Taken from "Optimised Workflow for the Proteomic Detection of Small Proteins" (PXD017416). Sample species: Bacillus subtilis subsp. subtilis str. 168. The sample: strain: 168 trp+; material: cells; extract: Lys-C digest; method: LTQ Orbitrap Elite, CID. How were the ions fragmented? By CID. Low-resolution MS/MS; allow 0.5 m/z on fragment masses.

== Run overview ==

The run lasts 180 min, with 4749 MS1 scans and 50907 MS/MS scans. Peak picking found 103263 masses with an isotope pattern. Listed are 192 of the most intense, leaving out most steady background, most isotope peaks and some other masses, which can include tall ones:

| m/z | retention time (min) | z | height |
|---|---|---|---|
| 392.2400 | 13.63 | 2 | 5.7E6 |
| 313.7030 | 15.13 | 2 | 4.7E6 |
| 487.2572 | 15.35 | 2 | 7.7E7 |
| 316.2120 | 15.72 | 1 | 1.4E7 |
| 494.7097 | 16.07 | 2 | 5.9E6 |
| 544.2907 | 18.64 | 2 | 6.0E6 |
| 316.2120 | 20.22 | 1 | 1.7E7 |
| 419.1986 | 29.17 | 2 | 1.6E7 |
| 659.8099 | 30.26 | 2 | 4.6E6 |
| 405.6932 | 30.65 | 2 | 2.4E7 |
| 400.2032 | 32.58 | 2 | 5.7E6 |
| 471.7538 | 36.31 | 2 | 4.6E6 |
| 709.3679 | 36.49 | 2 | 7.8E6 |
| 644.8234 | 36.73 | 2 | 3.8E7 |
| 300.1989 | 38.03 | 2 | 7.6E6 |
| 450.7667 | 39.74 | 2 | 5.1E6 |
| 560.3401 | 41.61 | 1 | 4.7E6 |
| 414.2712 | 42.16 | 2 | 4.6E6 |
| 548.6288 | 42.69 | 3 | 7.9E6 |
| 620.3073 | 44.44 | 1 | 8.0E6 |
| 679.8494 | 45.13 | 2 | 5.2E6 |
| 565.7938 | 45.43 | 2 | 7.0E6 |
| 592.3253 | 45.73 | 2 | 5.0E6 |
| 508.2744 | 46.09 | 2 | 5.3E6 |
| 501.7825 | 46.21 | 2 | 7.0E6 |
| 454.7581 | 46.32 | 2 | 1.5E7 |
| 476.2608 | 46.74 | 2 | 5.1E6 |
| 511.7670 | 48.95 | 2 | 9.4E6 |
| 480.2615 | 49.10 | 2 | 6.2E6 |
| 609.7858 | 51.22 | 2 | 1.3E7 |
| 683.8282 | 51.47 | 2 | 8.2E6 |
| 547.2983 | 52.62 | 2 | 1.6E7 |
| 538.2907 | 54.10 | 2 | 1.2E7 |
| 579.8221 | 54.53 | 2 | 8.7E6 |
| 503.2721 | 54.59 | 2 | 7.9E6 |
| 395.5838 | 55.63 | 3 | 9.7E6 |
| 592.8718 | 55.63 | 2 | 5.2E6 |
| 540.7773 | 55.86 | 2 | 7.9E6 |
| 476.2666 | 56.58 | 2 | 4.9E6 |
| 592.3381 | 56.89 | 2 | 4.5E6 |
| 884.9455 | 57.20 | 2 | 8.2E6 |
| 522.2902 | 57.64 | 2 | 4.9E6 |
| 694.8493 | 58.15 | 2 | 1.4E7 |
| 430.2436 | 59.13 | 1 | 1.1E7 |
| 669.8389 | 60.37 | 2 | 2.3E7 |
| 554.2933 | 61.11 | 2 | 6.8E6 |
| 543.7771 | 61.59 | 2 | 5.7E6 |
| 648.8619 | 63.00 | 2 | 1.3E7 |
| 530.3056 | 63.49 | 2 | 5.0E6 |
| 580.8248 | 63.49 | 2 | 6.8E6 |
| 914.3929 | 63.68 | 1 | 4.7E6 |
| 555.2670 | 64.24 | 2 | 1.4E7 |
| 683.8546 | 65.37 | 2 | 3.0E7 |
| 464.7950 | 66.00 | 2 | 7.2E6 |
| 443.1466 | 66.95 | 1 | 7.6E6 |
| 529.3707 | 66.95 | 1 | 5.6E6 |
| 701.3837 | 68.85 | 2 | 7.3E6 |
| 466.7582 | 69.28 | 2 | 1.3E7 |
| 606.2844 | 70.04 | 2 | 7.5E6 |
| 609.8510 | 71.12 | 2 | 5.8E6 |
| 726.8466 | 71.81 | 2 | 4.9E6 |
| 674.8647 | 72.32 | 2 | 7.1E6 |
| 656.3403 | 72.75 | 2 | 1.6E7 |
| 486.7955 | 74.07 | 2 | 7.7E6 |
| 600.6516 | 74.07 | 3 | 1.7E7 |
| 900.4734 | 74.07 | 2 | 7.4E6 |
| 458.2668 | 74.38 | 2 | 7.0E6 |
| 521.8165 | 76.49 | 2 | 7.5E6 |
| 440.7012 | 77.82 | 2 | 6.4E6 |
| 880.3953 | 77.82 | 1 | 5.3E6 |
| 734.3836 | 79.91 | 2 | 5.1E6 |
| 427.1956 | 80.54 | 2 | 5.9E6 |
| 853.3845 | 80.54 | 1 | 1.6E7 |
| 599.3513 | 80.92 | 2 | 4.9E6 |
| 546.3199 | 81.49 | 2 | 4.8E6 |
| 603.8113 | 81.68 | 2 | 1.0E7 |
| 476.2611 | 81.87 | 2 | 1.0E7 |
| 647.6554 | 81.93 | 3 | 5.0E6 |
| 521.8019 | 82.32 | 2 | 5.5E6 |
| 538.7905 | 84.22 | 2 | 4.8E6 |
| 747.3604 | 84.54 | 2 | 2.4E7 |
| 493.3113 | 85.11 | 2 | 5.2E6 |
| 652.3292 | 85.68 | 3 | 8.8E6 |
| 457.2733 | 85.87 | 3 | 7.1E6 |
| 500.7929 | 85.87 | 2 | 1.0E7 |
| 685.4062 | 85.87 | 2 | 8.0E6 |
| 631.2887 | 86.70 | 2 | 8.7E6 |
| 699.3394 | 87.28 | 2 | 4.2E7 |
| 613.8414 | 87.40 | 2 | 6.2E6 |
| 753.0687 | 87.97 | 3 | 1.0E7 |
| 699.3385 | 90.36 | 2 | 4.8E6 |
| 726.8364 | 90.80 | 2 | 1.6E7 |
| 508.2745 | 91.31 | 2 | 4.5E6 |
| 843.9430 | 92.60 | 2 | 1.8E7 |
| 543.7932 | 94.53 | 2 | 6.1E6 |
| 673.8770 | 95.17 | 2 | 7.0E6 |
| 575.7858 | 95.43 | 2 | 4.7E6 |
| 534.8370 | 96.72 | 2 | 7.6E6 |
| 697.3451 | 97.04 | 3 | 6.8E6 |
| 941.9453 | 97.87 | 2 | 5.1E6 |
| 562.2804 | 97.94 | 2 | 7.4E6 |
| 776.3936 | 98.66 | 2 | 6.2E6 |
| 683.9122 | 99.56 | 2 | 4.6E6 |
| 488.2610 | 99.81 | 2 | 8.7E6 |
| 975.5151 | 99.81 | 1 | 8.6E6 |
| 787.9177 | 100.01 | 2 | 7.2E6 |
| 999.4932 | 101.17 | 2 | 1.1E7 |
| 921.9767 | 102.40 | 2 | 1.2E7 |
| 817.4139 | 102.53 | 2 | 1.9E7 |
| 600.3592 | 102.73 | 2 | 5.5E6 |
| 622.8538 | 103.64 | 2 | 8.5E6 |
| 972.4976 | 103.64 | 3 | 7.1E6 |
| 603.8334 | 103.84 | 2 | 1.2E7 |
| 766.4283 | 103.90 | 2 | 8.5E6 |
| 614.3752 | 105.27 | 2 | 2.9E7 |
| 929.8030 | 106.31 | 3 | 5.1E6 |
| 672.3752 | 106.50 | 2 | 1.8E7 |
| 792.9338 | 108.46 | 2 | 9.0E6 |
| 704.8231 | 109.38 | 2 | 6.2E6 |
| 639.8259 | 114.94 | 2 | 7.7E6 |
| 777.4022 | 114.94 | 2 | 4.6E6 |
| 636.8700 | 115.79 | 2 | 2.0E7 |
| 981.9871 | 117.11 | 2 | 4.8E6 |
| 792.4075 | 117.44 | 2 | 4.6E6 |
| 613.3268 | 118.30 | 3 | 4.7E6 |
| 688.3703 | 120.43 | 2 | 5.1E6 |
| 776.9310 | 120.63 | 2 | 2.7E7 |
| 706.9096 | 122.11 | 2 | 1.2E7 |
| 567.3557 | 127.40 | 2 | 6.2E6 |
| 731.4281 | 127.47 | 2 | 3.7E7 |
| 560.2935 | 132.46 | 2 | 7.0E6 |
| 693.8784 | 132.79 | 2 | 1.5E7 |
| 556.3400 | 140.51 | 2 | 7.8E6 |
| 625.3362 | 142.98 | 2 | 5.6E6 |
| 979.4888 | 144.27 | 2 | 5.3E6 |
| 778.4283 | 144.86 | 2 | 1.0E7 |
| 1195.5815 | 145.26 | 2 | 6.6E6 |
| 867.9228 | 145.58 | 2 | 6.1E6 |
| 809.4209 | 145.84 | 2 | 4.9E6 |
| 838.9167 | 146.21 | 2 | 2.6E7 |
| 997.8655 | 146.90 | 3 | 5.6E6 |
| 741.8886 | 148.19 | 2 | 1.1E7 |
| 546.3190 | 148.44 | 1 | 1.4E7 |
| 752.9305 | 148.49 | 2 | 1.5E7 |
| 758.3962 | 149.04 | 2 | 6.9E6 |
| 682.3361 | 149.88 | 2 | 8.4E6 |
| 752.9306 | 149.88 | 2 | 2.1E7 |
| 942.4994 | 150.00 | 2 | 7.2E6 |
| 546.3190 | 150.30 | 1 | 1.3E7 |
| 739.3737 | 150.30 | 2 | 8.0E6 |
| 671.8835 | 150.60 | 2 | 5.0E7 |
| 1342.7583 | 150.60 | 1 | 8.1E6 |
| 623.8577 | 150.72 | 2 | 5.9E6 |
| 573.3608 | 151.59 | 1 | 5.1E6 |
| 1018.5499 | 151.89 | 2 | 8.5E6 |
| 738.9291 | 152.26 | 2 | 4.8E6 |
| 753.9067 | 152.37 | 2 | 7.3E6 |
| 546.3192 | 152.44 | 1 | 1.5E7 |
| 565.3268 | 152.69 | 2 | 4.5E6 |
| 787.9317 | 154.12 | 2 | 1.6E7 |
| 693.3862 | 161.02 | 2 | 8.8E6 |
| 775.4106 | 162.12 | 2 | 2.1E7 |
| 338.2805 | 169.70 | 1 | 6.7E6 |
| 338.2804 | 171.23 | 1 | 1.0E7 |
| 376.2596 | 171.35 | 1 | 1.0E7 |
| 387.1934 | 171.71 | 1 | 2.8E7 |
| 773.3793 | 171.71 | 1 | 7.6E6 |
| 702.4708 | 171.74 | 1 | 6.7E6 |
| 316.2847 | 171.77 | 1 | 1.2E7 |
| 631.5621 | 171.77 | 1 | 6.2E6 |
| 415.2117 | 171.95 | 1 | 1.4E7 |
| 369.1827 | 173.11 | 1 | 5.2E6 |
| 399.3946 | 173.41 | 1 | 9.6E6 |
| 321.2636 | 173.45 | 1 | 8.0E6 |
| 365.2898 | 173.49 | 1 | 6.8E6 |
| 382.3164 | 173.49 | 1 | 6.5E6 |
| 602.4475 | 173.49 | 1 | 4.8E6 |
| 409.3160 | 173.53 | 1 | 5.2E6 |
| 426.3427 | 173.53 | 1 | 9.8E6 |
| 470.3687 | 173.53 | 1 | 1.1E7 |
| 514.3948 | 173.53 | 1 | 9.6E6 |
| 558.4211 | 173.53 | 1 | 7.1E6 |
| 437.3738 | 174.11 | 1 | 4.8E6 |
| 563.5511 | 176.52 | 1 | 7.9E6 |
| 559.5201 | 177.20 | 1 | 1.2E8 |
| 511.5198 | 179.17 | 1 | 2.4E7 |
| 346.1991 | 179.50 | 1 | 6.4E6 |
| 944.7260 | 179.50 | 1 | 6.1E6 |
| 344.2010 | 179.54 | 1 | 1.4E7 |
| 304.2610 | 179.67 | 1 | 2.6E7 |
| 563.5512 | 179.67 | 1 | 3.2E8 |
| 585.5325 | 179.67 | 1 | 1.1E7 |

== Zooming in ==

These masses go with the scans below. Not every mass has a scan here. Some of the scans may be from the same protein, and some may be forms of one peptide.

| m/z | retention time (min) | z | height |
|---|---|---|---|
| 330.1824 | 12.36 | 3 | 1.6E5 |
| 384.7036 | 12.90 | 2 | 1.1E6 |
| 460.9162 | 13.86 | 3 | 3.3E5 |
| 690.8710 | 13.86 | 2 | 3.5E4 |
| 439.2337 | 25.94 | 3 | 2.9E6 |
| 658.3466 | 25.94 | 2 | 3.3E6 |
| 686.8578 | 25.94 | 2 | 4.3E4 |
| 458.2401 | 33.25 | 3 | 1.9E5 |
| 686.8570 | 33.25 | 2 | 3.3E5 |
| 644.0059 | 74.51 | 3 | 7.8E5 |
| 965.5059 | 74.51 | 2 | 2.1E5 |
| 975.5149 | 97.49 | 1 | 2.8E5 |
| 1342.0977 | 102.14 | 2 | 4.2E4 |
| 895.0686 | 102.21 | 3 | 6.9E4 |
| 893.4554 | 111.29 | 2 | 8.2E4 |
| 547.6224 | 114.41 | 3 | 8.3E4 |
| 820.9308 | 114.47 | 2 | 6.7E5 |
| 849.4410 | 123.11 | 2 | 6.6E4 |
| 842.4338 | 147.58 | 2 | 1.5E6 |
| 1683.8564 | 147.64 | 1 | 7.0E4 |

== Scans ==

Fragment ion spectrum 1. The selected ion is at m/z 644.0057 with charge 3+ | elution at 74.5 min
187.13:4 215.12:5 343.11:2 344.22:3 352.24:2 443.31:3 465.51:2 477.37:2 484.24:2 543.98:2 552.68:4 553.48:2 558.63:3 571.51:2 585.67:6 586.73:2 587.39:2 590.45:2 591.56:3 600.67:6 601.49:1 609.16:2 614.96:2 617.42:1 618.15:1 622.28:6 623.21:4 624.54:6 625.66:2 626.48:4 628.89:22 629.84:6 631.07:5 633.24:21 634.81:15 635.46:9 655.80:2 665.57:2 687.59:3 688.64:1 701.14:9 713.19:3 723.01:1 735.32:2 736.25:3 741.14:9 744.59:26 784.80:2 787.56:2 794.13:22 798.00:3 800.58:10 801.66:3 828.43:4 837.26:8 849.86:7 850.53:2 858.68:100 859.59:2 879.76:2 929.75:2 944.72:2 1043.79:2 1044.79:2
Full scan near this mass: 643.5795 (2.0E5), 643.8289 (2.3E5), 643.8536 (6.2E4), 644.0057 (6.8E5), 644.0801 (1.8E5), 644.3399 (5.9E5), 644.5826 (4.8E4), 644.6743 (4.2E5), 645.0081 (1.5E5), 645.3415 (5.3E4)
Peak assignments: 590.45 [y5], 665.57 [y11(2+)], 701.14 [y12(2+)], 744.59 [y13(2+)], 794.13 [y14(2+)], 858.68 [y15(2+)], 215.12 [b2], 344.22 [b3], 443.31 [b4]
First choice: TIEVSAERDPAK(carb)LSWGK (75%); alternatively other (25%)

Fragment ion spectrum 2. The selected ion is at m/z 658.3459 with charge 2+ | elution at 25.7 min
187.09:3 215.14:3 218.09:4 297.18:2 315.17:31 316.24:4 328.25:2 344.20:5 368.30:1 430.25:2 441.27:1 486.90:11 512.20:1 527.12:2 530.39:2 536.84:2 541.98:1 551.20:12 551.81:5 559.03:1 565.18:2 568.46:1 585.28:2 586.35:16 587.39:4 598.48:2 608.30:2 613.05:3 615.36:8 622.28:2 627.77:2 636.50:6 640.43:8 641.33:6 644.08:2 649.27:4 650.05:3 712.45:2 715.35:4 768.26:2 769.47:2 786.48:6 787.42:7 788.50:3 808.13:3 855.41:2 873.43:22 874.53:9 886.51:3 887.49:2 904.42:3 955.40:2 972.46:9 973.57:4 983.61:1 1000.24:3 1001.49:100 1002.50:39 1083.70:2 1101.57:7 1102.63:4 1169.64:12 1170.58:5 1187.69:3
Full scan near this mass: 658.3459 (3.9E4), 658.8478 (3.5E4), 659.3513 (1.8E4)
Peak assignments: 218.09 [y2], 315.17 [y3], 430.25 [y4], 586.35 [y5], 715.35 [y6], 786.48 [y7], 873.43 [y8], 972.46 [y9], 486.90 [y9(2+)], 1101.57 [y10], 551.20 [y10(2+)], 215.14 [b2], 344.20 [b3], 886.51 [b8], 1001.49 [b9], 1169.64 [b11], 297.18 [y3-H2O], 855.41 [y8-H2O], 187.09 [a2], 587.39 [y5+i], 874.53 [y8+i], 887.49 [b8+i], 1002.50 [b9+i], 1102.63 [y10+i], 1170.58 [b11+i]
First choice: TIEVSAERDPAK (99%)

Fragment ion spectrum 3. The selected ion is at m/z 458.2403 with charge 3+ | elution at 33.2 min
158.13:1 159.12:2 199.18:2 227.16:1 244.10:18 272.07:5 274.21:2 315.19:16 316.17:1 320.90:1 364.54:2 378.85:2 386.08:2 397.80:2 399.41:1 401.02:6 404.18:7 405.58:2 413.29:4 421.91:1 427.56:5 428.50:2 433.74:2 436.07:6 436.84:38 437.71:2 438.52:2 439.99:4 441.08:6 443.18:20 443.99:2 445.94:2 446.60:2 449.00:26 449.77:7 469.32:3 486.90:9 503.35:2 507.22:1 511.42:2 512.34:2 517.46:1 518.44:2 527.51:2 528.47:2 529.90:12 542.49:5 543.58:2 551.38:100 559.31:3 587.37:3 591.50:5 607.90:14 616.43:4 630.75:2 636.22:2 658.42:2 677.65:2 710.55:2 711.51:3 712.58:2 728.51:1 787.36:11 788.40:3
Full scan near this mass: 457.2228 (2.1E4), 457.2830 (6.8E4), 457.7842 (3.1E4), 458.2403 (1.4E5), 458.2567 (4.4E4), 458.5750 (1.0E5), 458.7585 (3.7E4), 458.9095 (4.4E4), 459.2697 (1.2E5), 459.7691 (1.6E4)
Against scan 2, the neutral mass is about 57.02 Da heavier. The peaks in common include scan 2's y3, y9(2+) and y10(2+). Shifted by that mass: scan 2's b2 to 272.07.
Peak assignments: 315.19 [y3], 436.84 [y8(2+)], 486.90 [y9(2+)], 551.38 [y10(2+)], 607.90 [y11(2+)], 159.12 [b1], 272.07 [b2], 587.37 [b5], 658.42 [b6], 787.36 [b7], 529.90 [b9(2+)], 244.10 [a2], 788.40 [b7+i]
First choice: (cam)-TIEVSAERDPAK (85%); alternatively other (15%)

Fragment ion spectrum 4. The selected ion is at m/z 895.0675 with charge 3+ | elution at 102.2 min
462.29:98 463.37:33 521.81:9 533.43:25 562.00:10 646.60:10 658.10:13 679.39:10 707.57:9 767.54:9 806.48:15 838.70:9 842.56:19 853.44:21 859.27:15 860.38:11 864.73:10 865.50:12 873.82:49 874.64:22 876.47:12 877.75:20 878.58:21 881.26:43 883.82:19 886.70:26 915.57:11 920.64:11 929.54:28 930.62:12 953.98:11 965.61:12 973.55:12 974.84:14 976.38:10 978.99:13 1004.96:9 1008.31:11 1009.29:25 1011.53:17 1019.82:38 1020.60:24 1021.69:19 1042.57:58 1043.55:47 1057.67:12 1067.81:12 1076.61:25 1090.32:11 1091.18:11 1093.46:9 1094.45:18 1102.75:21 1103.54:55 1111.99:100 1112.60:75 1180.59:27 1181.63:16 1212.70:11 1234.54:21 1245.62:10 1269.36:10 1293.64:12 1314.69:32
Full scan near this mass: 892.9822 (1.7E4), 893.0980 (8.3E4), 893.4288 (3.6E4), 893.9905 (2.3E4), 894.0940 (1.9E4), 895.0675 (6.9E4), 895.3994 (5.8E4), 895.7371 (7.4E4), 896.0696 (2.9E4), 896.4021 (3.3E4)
Peak assignments: 462.29 [y4], 533.43 [y5], 646.60 [y6], 806.48 [y7], 920.64 [y8], 562.00 [y10(2+)], 929.54 [b8], 1042.57 [b9], 521.81 [b9(2+)], 1314.69 [b12], 658.10 [b12(2+)], 1019.82 [b18(2+)], 1269.36 [b23(2+)], 1112.60 [b10-NH3], 463.37 [y4+i], 930.62 [b8+i], 1043.55 [b9+i]
First choice: (carb)-YDAANHDVISNASC(cam)TTNC(cam)LAPFAK (80%); alternatively other (20%)

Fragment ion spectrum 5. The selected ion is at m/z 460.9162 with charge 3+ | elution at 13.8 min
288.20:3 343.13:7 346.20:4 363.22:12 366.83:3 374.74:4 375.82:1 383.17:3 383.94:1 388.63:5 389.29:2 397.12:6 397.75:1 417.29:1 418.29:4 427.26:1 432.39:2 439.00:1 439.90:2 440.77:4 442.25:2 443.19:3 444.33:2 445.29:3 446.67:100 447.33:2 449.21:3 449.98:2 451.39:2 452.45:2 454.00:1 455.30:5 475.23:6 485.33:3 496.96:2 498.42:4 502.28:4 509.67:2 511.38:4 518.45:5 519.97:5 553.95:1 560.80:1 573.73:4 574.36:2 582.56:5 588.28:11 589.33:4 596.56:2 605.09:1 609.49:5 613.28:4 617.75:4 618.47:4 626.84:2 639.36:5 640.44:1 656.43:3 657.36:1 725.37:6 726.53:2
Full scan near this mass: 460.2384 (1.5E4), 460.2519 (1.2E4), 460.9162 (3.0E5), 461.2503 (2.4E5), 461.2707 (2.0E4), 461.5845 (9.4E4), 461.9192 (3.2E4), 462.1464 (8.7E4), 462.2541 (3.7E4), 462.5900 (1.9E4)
Peak assignments: 346.20 [y4], 475.23 [y5], 588.28 [y6], 725.37 [y7], 363.22 [y7(2+)], 343.13 [b3], 617.75 [b12(2+)], 589.33 [y6+i], 726.53 [y7+i]
First choice: RADAAK(carb)HLEAGAK (65%); alternatively (carb)-RADAAKHLEAGAK (20%); alternatively other (15%)
The fragments leave the site open.

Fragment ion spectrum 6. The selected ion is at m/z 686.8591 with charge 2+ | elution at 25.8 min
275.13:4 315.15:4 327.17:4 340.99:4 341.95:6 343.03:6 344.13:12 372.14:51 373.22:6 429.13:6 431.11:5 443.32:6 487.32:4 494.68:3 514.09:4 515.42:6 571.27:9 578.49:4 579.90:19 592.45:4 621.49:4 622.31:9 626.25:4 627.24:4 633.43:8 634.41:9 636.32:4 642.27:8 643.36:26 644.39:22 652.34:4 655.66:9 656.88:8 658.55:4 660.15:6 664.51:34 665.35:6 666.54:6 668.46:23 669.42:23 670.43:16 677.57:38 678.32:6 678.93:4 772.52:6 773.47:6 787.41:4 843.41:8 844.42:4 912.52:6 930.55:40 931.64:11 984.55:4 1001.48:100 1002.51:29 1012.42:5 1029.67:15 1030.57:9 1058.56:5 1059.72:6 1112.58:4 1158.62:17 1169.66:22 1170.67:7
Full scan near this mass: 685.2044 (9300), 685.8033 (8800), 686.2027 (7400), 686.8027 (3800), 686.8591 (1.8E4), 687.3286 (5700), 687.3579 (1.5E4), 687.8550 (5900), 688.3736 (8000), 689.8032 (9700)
Against scan 2, the neutral mass is about 57.03 Da heavier. The peaks in common include scan 2's b3, b9 and b11. Shifted by that mass: that scan's y2 to 275.13, y3 to 372.14, y4 to 487.32, y5 to 643.36, y6 to 772.52.
Peak assignments: 275.13 [y2], 372.14 [y3], 487.32 [y4], 643.36 [y5], 772.52 [y6], 843.41 [y7], 930.55 [y8], 1029.67 [y9], 515.42 [y9(2+)], 1158.62 [y10], 579.90 [y10(2+)], 636.32 [y11(2+)], 344.13 [b3], 443.32 [b4], 1001.48 [b9], 1169.66 [b11], 626.25 [y5-NH3], 912.52 [y8-H2O], 1012.42 [y9-NH3], 984.55 [b9-NH3], 677.57 [precursor-H2O(2+)], 373.22 [y3+i], 844.42 [y7+i], 931.64 [y8+i], 1002.51 [b9+i], 1030.57 [y9+i], 1170.67 [b11+i]
First choice: TIEVSAERDPAK(cam) (65%); alternatively other (35%)

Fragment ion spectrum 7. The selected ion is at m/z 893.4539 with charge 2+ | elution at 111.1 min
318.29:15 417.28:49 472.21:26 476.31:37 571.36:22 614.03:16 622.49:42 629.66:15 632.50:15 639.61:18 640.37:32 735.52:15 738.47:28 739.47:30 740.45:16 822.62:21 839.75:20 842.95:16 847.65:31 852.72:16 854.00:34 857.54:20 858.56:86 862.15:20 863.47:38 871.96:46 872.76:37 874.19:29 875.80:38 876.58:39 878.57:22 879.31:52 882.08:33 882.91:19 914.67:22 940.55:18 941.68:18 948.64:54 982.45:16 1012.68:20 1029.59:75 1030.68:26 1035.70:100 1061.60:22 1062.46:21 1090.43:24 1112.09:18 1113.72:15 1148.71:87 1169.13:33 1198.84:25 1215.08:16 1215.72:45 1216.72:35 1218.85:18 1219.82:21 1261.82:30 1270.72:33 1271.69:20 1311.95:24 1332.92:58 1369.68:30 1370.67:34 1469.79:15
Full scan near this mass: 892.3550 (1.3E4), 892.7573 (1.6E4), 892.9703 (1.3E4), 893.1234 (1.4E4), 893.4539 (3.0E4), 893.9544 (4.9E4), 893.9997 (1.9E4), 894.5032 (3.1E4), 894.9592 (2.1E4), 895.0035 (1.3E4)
Peak assignments: 318.29 [y3], 417.28 [y4], 857.54 [y8], 914.67 [y9], 1029.59 [y10], 1215.72 [y12], 472.21 [b4], 571.36 [b5], 1270.72 [b12], 1369.68 [b13], 640.37 [b6-H2O], 739.47 [b7-H2O], 740.45 [b7-H2O+i], 1030.68 [y10+i], 1216.72 [y12+i], 1271.69 [b12+i]
First choice: (carb)-LDAEVSVDGNNLVVNGK (75%); alternatively other (25%)

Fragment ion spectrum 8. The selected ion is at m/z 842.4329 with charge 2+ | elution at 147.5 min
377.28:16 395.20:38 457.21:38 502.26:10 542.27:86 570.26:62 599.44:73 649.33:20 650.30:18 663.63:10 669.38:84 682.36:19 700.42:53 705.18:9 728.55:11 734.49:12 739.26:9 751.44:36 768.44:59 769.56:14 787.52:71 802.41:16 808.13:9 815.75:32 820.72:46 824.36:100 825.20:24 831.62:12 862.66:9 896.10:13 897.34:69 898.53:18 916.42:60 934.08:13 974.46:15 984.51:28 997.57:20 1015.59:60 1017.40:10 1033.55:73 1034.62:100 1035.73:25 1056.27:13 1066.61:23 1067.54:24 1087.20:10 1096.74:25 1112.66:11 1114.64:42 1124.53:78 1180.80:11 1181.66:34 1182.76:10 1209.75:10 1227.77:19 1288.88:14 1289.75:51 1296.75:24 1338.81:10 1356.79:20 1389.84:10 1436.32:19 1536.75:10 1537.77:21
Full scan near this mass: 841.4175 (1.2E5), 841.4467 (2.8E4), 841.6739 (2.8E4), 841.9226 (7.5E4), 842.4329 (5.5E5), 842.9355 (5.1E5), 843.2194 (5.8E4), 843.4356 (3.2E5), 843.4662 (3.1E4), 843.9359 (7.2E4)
Peak assignments: 395.20 [y3], 542.27 [y4], 599.44 [y5], 700.42 [y6], 787.52 [y7], 916.42 [y8], 1015.59 [y9], 1114.64 [y10], 1227.77 [y11], 1356.79 [y12], 728.55 [y13(2+)], 457.21 [b4], 570.26 [b5], 669.38 [b6], 768.44 [b7], 897.34 [b8], 984.51 [b9], 1289.75 [b12], 1537.77 [b14], 377.28 [y3-H2O], 682.36 [y6-H2O], 997.57 [y9-H2O], 751.44 [b7-NH3], 1067.54 [b10-H2O], 1124.53 [b11-H2O], 769.56 [b7+i], 898.53 [b8+i]
First choice: (carb)-QGVEIVVESTGFFTK (90%)

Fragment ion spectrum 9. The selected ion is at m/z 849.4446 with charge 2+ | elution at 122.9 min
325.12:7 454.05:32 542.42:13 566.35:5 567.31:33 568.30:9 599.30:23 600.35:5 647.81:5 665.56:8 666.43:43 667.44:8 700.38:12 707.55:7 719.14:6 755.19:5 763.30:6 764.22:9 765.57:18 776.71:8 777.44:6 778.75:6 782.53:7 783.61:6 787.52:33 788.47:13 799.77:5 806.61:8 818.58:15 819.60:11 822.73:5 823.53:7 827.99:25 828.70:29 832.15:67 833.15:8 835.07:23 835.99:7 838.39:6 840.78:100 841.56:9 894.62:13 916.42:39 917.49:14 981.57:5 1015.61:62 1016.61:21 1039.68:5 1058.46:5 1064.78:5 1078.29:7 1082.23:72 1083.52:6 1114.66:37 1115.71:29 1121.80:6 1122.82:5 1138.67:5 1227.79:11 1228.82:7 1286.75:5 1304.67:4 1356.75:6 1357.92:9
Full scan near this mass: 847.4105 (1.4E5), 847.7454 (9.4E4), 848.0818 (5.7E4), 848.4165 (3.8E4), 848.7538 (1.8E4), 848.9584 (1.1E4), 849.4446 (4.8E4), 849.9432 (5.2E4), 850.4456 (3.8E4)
Peak assignments: no ion series assigned
First choice: unassigned

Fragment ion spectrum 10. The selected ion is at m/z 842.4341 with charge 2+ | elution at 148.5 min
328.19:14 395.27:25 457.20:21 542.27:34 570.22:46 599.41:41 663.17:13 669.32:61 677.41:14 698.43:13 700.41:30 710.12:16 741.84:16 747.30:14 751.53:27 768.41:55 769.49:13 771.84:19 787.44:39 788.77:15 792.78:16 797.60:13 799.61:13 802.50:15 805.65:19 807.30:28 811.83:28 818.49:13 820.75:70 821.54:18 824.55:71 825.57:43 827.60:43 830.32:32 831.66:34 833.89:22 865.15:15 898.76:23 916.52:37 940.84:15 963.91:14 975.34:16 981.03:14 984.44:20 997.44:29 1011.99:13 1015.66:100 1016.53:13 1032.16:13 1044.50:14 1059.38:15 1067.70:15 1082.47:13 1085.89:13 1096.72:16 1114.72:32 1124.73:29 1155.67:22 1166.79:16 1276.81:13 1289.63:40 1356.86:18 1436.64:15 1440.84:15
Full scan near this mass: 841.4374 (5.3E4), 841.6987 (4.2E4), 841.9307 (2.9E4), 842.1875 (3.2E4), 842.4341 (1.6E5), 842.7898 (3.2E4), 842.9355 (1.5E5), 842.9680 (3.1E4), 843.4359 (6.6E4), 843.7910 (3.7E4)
The same precursor as scan 8. Shared peaks include that scan's y4, y5, y6, y7, y8, y9, y10 and y12.
Peak assignments: 395.27 [y3], 542.27 [y4], 599.41 [y5], 700.41 [y6], 787.44 [y7], 916.52 [y8], 1015.66 [y9], 1114.72 [y10], 1356.86 [y12], 328.19 [b3], 457.20 [b4], 570.22 [b5], 669.32 [b6], 768.41 [b7], 984.44 [b9], 1289.63 [b12], 1436.64 [b13], 997.44 [y9-H2O], 751.53 [b7-NH3], 1067.70 [b10-H2O], 1124.73 [b11-H2O], 769.49 [b7+i], 1016.53 [y9+i]
First choice: (carb)-QGVEIVVESTGFFTK (90%)

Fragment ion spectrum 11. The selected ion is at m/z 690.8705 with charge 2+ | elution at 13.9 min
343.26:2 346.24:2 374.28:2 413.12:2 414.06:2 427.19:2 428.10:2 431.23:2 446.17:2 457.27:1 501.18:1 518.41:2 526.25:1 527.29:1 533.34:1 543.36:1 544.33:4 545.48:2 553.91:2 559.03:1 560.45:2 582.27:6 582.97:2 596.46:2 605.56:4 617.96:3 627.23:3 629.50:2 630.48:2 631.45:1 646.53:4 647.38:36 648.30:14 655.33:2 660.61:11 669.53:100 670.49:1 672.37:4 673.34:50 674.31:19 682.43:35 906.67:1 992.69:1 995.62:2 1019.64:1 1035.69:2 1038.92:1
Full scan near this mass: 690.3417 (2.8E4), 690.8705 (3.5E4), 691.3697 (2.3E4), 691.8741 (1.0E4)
Peak assignments: no ion series assigned
First choice: no reliable match

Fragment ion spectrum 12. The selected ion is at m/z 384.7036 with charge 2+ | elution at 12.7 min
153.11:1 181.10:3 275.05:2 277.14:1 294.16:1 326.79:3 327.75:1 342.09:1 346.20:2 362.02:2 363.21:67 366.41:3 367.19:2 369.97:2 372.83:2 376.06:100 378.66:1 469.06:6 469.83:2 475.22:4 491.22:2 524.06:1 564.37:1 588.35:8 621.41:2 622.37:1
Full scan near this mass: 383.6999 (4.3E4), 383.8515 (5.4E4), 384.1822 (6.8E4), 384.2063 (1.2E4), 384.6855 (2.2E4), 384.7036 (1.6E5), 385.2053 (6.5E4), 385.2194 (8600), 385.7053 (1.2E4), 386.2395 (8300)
Peak assignments: 346.20 [y4], 475.22 [y5], 588.35 [y6], 181.10 [b1], 376.06 [precursor-H2O(2+)]
First choice: (carb)-HLEAGAK (35%); alternatively (carb)-HIEAGAK (35%); alternatively other (30%)
Mass alone cannot separate the I and L versions.

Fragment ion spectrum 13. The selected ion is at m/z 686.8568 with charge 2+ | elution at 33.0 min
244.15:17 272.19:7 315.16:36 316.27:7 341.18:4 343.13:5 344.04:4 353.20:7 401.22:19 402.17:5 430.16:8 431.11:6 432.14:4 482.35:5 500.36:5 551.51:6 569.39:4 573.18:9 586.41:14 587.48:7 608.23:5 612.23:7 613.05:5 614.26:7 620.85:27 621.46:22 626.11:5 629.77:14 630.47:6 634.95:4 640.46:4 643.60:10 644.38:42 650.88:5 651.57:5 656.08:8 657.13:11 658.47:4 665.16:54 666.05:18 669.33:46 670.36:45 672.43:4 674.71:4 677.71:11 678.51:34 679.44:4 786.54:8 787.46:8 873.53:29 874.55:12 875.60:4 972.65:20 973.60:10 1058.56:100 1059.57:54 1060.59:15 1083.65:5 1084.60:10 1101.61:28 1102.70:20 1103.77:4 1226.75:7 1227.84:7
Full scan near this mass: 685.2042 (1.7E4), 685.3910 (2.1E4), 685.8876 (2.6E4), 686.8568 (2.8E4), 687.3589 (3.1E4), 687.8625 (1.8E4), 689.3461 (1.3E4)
Same neutral mass as scan 3, in a different charge state and at about the same time. Recurring here: that scan's b2, b6, b7, y3 and y10(2+).
Peak assignments: 315.16 [y3], 430.16 [y4], 586.41 [y5], 786.54 [y7], 873.53 [y8], 972.65 [y9], 1101.61 [y10], 551.51 [y10(2+)], 272.19 [b2], 401.22 [b3], 500.36 [b4], 658.47 [b6], 787.46 [b7], 1058.56 [b9], 1226.75 [b11], 1083.65 [y10-H2O], 1084.60 [y10-NH3], 482.35 [b4-H2O], 640.46 [b6-H2O], 244.15 [a2], 630.47 [a6], 677.71 [precursor-H2O(2+)], 402.17 [b3+i], 874.55 [y8+i], 973.60 [y9+i], 1059.57 [b9+i], 1102.70 [y10+i]
First choice: (cam)-TIEVSAERDPAK (75%); alternatively other (25%)

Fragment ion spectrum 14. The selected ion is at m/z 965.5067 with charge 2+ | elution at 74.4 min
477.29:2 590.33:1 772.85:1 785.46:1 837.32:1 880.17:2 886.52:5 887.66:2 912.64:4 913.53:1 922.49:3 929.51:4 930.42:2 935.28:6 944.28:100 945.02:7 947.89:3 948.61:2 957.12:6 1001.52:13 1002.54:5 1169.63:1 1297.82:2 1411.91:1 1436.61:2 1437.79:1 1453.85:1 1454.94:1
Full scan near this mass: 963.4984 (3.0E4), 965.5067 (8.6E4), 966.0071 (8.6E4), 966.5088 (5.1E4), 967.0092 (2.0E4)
Peak assignments: 477.29 [y4], 590.33 [y5], 886.52 [y8], 1001.52 [y9], 929.51 [b8], 1453.85 [b13], 887.66 [y8+i], 930.42 [b8+i], 1002.54 [y9+i], 1454.94 [b13+i]
First choice: (carb)-TIEVSAERDPAKLSWGK (25%); alternatively TIEVSAERDPAK(carb)LSWGK (15%); alternatively other (60%)
The fragments leave the site open.

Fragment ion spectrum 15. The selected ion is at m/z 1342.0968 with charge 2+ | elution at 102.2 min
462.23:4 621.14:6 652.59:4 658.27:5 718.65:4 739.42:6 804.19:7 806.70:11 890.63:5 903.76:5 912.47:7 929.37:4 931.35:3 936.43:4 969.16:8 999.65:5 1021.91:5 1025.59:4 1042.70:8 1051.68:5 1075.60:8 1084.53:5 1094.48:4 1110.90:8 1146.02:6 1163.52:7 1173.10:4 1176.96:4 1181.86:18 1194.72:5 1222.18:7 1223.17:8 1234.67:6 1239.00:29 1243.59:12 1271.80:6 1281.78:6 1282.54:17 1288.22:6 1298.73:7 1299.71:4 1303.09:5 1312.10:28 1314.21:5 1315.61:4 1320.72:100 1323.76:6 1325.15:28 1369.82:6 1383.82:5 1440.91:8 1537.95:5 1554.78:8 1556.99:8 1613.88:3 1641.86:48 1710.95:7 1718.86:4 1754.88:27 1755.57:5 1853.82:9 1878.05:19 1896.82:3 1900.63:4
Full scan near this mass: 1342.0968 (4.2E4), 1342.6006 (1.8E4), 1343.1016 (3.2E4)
Peak assignments: 462.23 [y4], 806.70 [y7], 1282.54 [y11], 1369.82 [y12], 1440.91 [y13], 1554.78 [y14], 1641.86 [y15], 1754.88 [y16], 1853.82 [y17], 1110.90 [y20(2+)], 1181.86 [y22(2+)], 1239.00 [y23(2+)], 929.37 [b8], 1042.70 [b9], 1243.59 [b11], 1878.05 [b17], 912.47 [b8-NH3], 1025.59 [b9-NH3], 1383.82 [b13-H2O]
First choice: (carb)-YDAANHDVISNASC(cam)TTNC(cam)LAPFAK (85%); alternatively other (15%)

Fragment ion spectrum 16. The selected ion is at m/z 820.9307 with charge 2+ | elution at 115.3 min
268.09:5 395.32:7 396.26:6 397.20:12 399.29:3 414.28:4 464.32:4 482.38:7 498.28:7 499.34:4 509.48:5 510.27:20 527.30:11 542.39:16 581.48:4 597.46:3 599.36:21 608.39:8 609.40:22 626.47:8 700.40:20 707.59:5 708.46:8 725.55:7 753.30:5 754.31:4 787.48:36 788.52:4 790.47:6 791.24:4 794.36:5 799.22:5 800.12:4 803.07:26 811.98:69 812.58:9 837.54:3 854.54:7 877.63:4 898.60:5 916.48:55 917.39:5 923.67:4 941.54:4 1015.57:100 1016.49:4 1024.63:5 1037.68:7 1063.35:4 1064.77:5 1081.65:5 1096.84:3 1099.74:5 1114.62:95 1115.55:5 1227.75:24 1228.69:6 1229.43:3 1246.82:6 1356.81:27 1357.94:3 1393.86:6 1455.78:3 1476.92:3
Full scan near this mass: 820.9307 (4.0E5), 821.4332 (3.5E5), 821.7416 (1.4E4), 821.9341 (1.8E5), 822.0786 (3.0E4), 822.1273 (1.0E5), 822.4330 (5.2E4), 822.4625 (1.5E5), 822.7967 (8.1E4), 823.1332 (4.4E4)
Compared with scan 8, this peptide measures about 43.00 Da lighter. Recurring here: that scan's y5, y6, y7, y8, y9, y10, y11 and y12. Shifted by that mass: scan 8's b4 to 414.28, b5 to 527.30, b6 to 626.47, b7 to 725.55, b8 to 854.54.
Peak assignments: 395.32 [y3], 542.39 [y4], 599.36 [y5], 700.40 [y6], 787.48 [y7], 916.48 [y8], 1015.57 [y9], 1114.62 [y10], 1227.75 [y11], 1356.81 [y12], 1455.78 [y13], 414.28 [b4], 527.30 [b5], 626.47 [b6], 725.55 [b7], 854.54 [b8], 941.54 [b9], 1099.74 [b11], 1246.82 [b12], 1393.86 [b13], 581.48 [y5-H2O], 898.60 [y8-H2O], 397.20 [b4-NH3], 509.48 [b5-H2O], 510.27 [b5-NH3], 608.39 [b6-H2O], 609.40 [b6-NH3], 707.59 [b7-H2O], 708.46 [b7-NH3], 837.54 [b8-NH3], 923.67 [b9-H2O], 1024.63 [b10-H2O], 1081.65 [b11-H2O], 1476.92 [b14-H2O], 811.98 [precursor-H2O(2+)], 788.52 [y7+i], 917.39 [y8+i], 1016.49 [y9+i], 1115.55 [y10+i], 1357.94 [y12+i]
First choice: QGVEIVVESTGFFTK (99%)

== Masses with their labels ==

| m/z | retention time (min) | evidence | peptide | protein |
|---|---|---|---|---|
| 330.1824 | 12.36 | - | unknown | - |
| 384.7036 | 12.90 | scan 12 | (carb)-HLEAGAK (only a guess) | gapA (or a close relative), if the peptide is right |
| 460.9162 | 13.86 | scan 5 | RADAAK(carb)HLEAGAK (site uncertain) | gapA |
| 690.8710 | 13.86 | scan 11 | unknown | - |
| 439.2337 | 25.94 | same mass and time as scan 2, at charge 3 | TIEVSAERDPAK | gapA |
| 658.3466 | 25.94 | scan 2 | TIEVSAERDPAK | gapA |
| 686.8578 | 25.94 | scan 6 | TIEVSAERDPAK(cam) (uncertain) | gapA, if the peptide is right |
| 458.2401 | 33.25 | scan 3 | (cam)-TIEVSAERDPAK | gapA |
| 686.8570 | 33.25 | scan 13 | (cam)-TIEVSAERDPAK (uncertain) | gapA, if the peptide is right |
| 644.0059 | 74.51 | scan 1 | TIEVSAERDPAK(carb)LSWGK (uncertain) | gapA, if the peptide is right |
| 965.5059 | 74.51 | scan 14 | (carb)-TIEVSAERDPAKLSWGK (only a guess) | gapA, if the peptide is right |
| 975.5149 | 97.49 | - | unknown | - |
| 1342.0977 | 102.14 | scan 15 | (carb)-YDAANHDVISNASC(cam)TTNC(cam)LAPFAK | gapA |
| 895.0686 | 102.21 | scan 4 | (carb)-YDAANHDVISNASC(cam)TTNC(cam)LAPFAK (uncertain) | gapA, if the peptide is right |
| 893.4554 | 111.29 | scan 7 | (carb)-LDAEVSVDGNNLVVNGK (uncertain) | gapA, if the peptide is right |
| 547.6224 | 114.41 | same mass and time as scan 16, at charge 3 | QGVEIVVESTGFFTK | gapA |
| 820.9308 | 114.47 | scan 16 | QGVEIVVESTGFFTK | gapA |
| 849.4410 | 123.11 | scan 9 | unknown | - |
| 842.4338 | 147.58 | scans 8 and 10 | (carb)-QGVEIVVESTGFFTK | gapA |
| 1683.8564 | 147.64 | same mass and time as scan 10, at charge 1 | (carb)-QGVEIVVESTGFFTK | gapA |

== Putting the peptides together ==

- Scans 2, 3, 5, 8, 10, 15 and 16: 4 peptides of Glyceraldehyde-3-phosphate dehydrogenase 1 (gapA, P09124). These scans cover residues 71-82, 88-115 and 139-162 of its 335 residues. Scans 1, 4, 6, 7, 12, 13 and 14 may belong here too.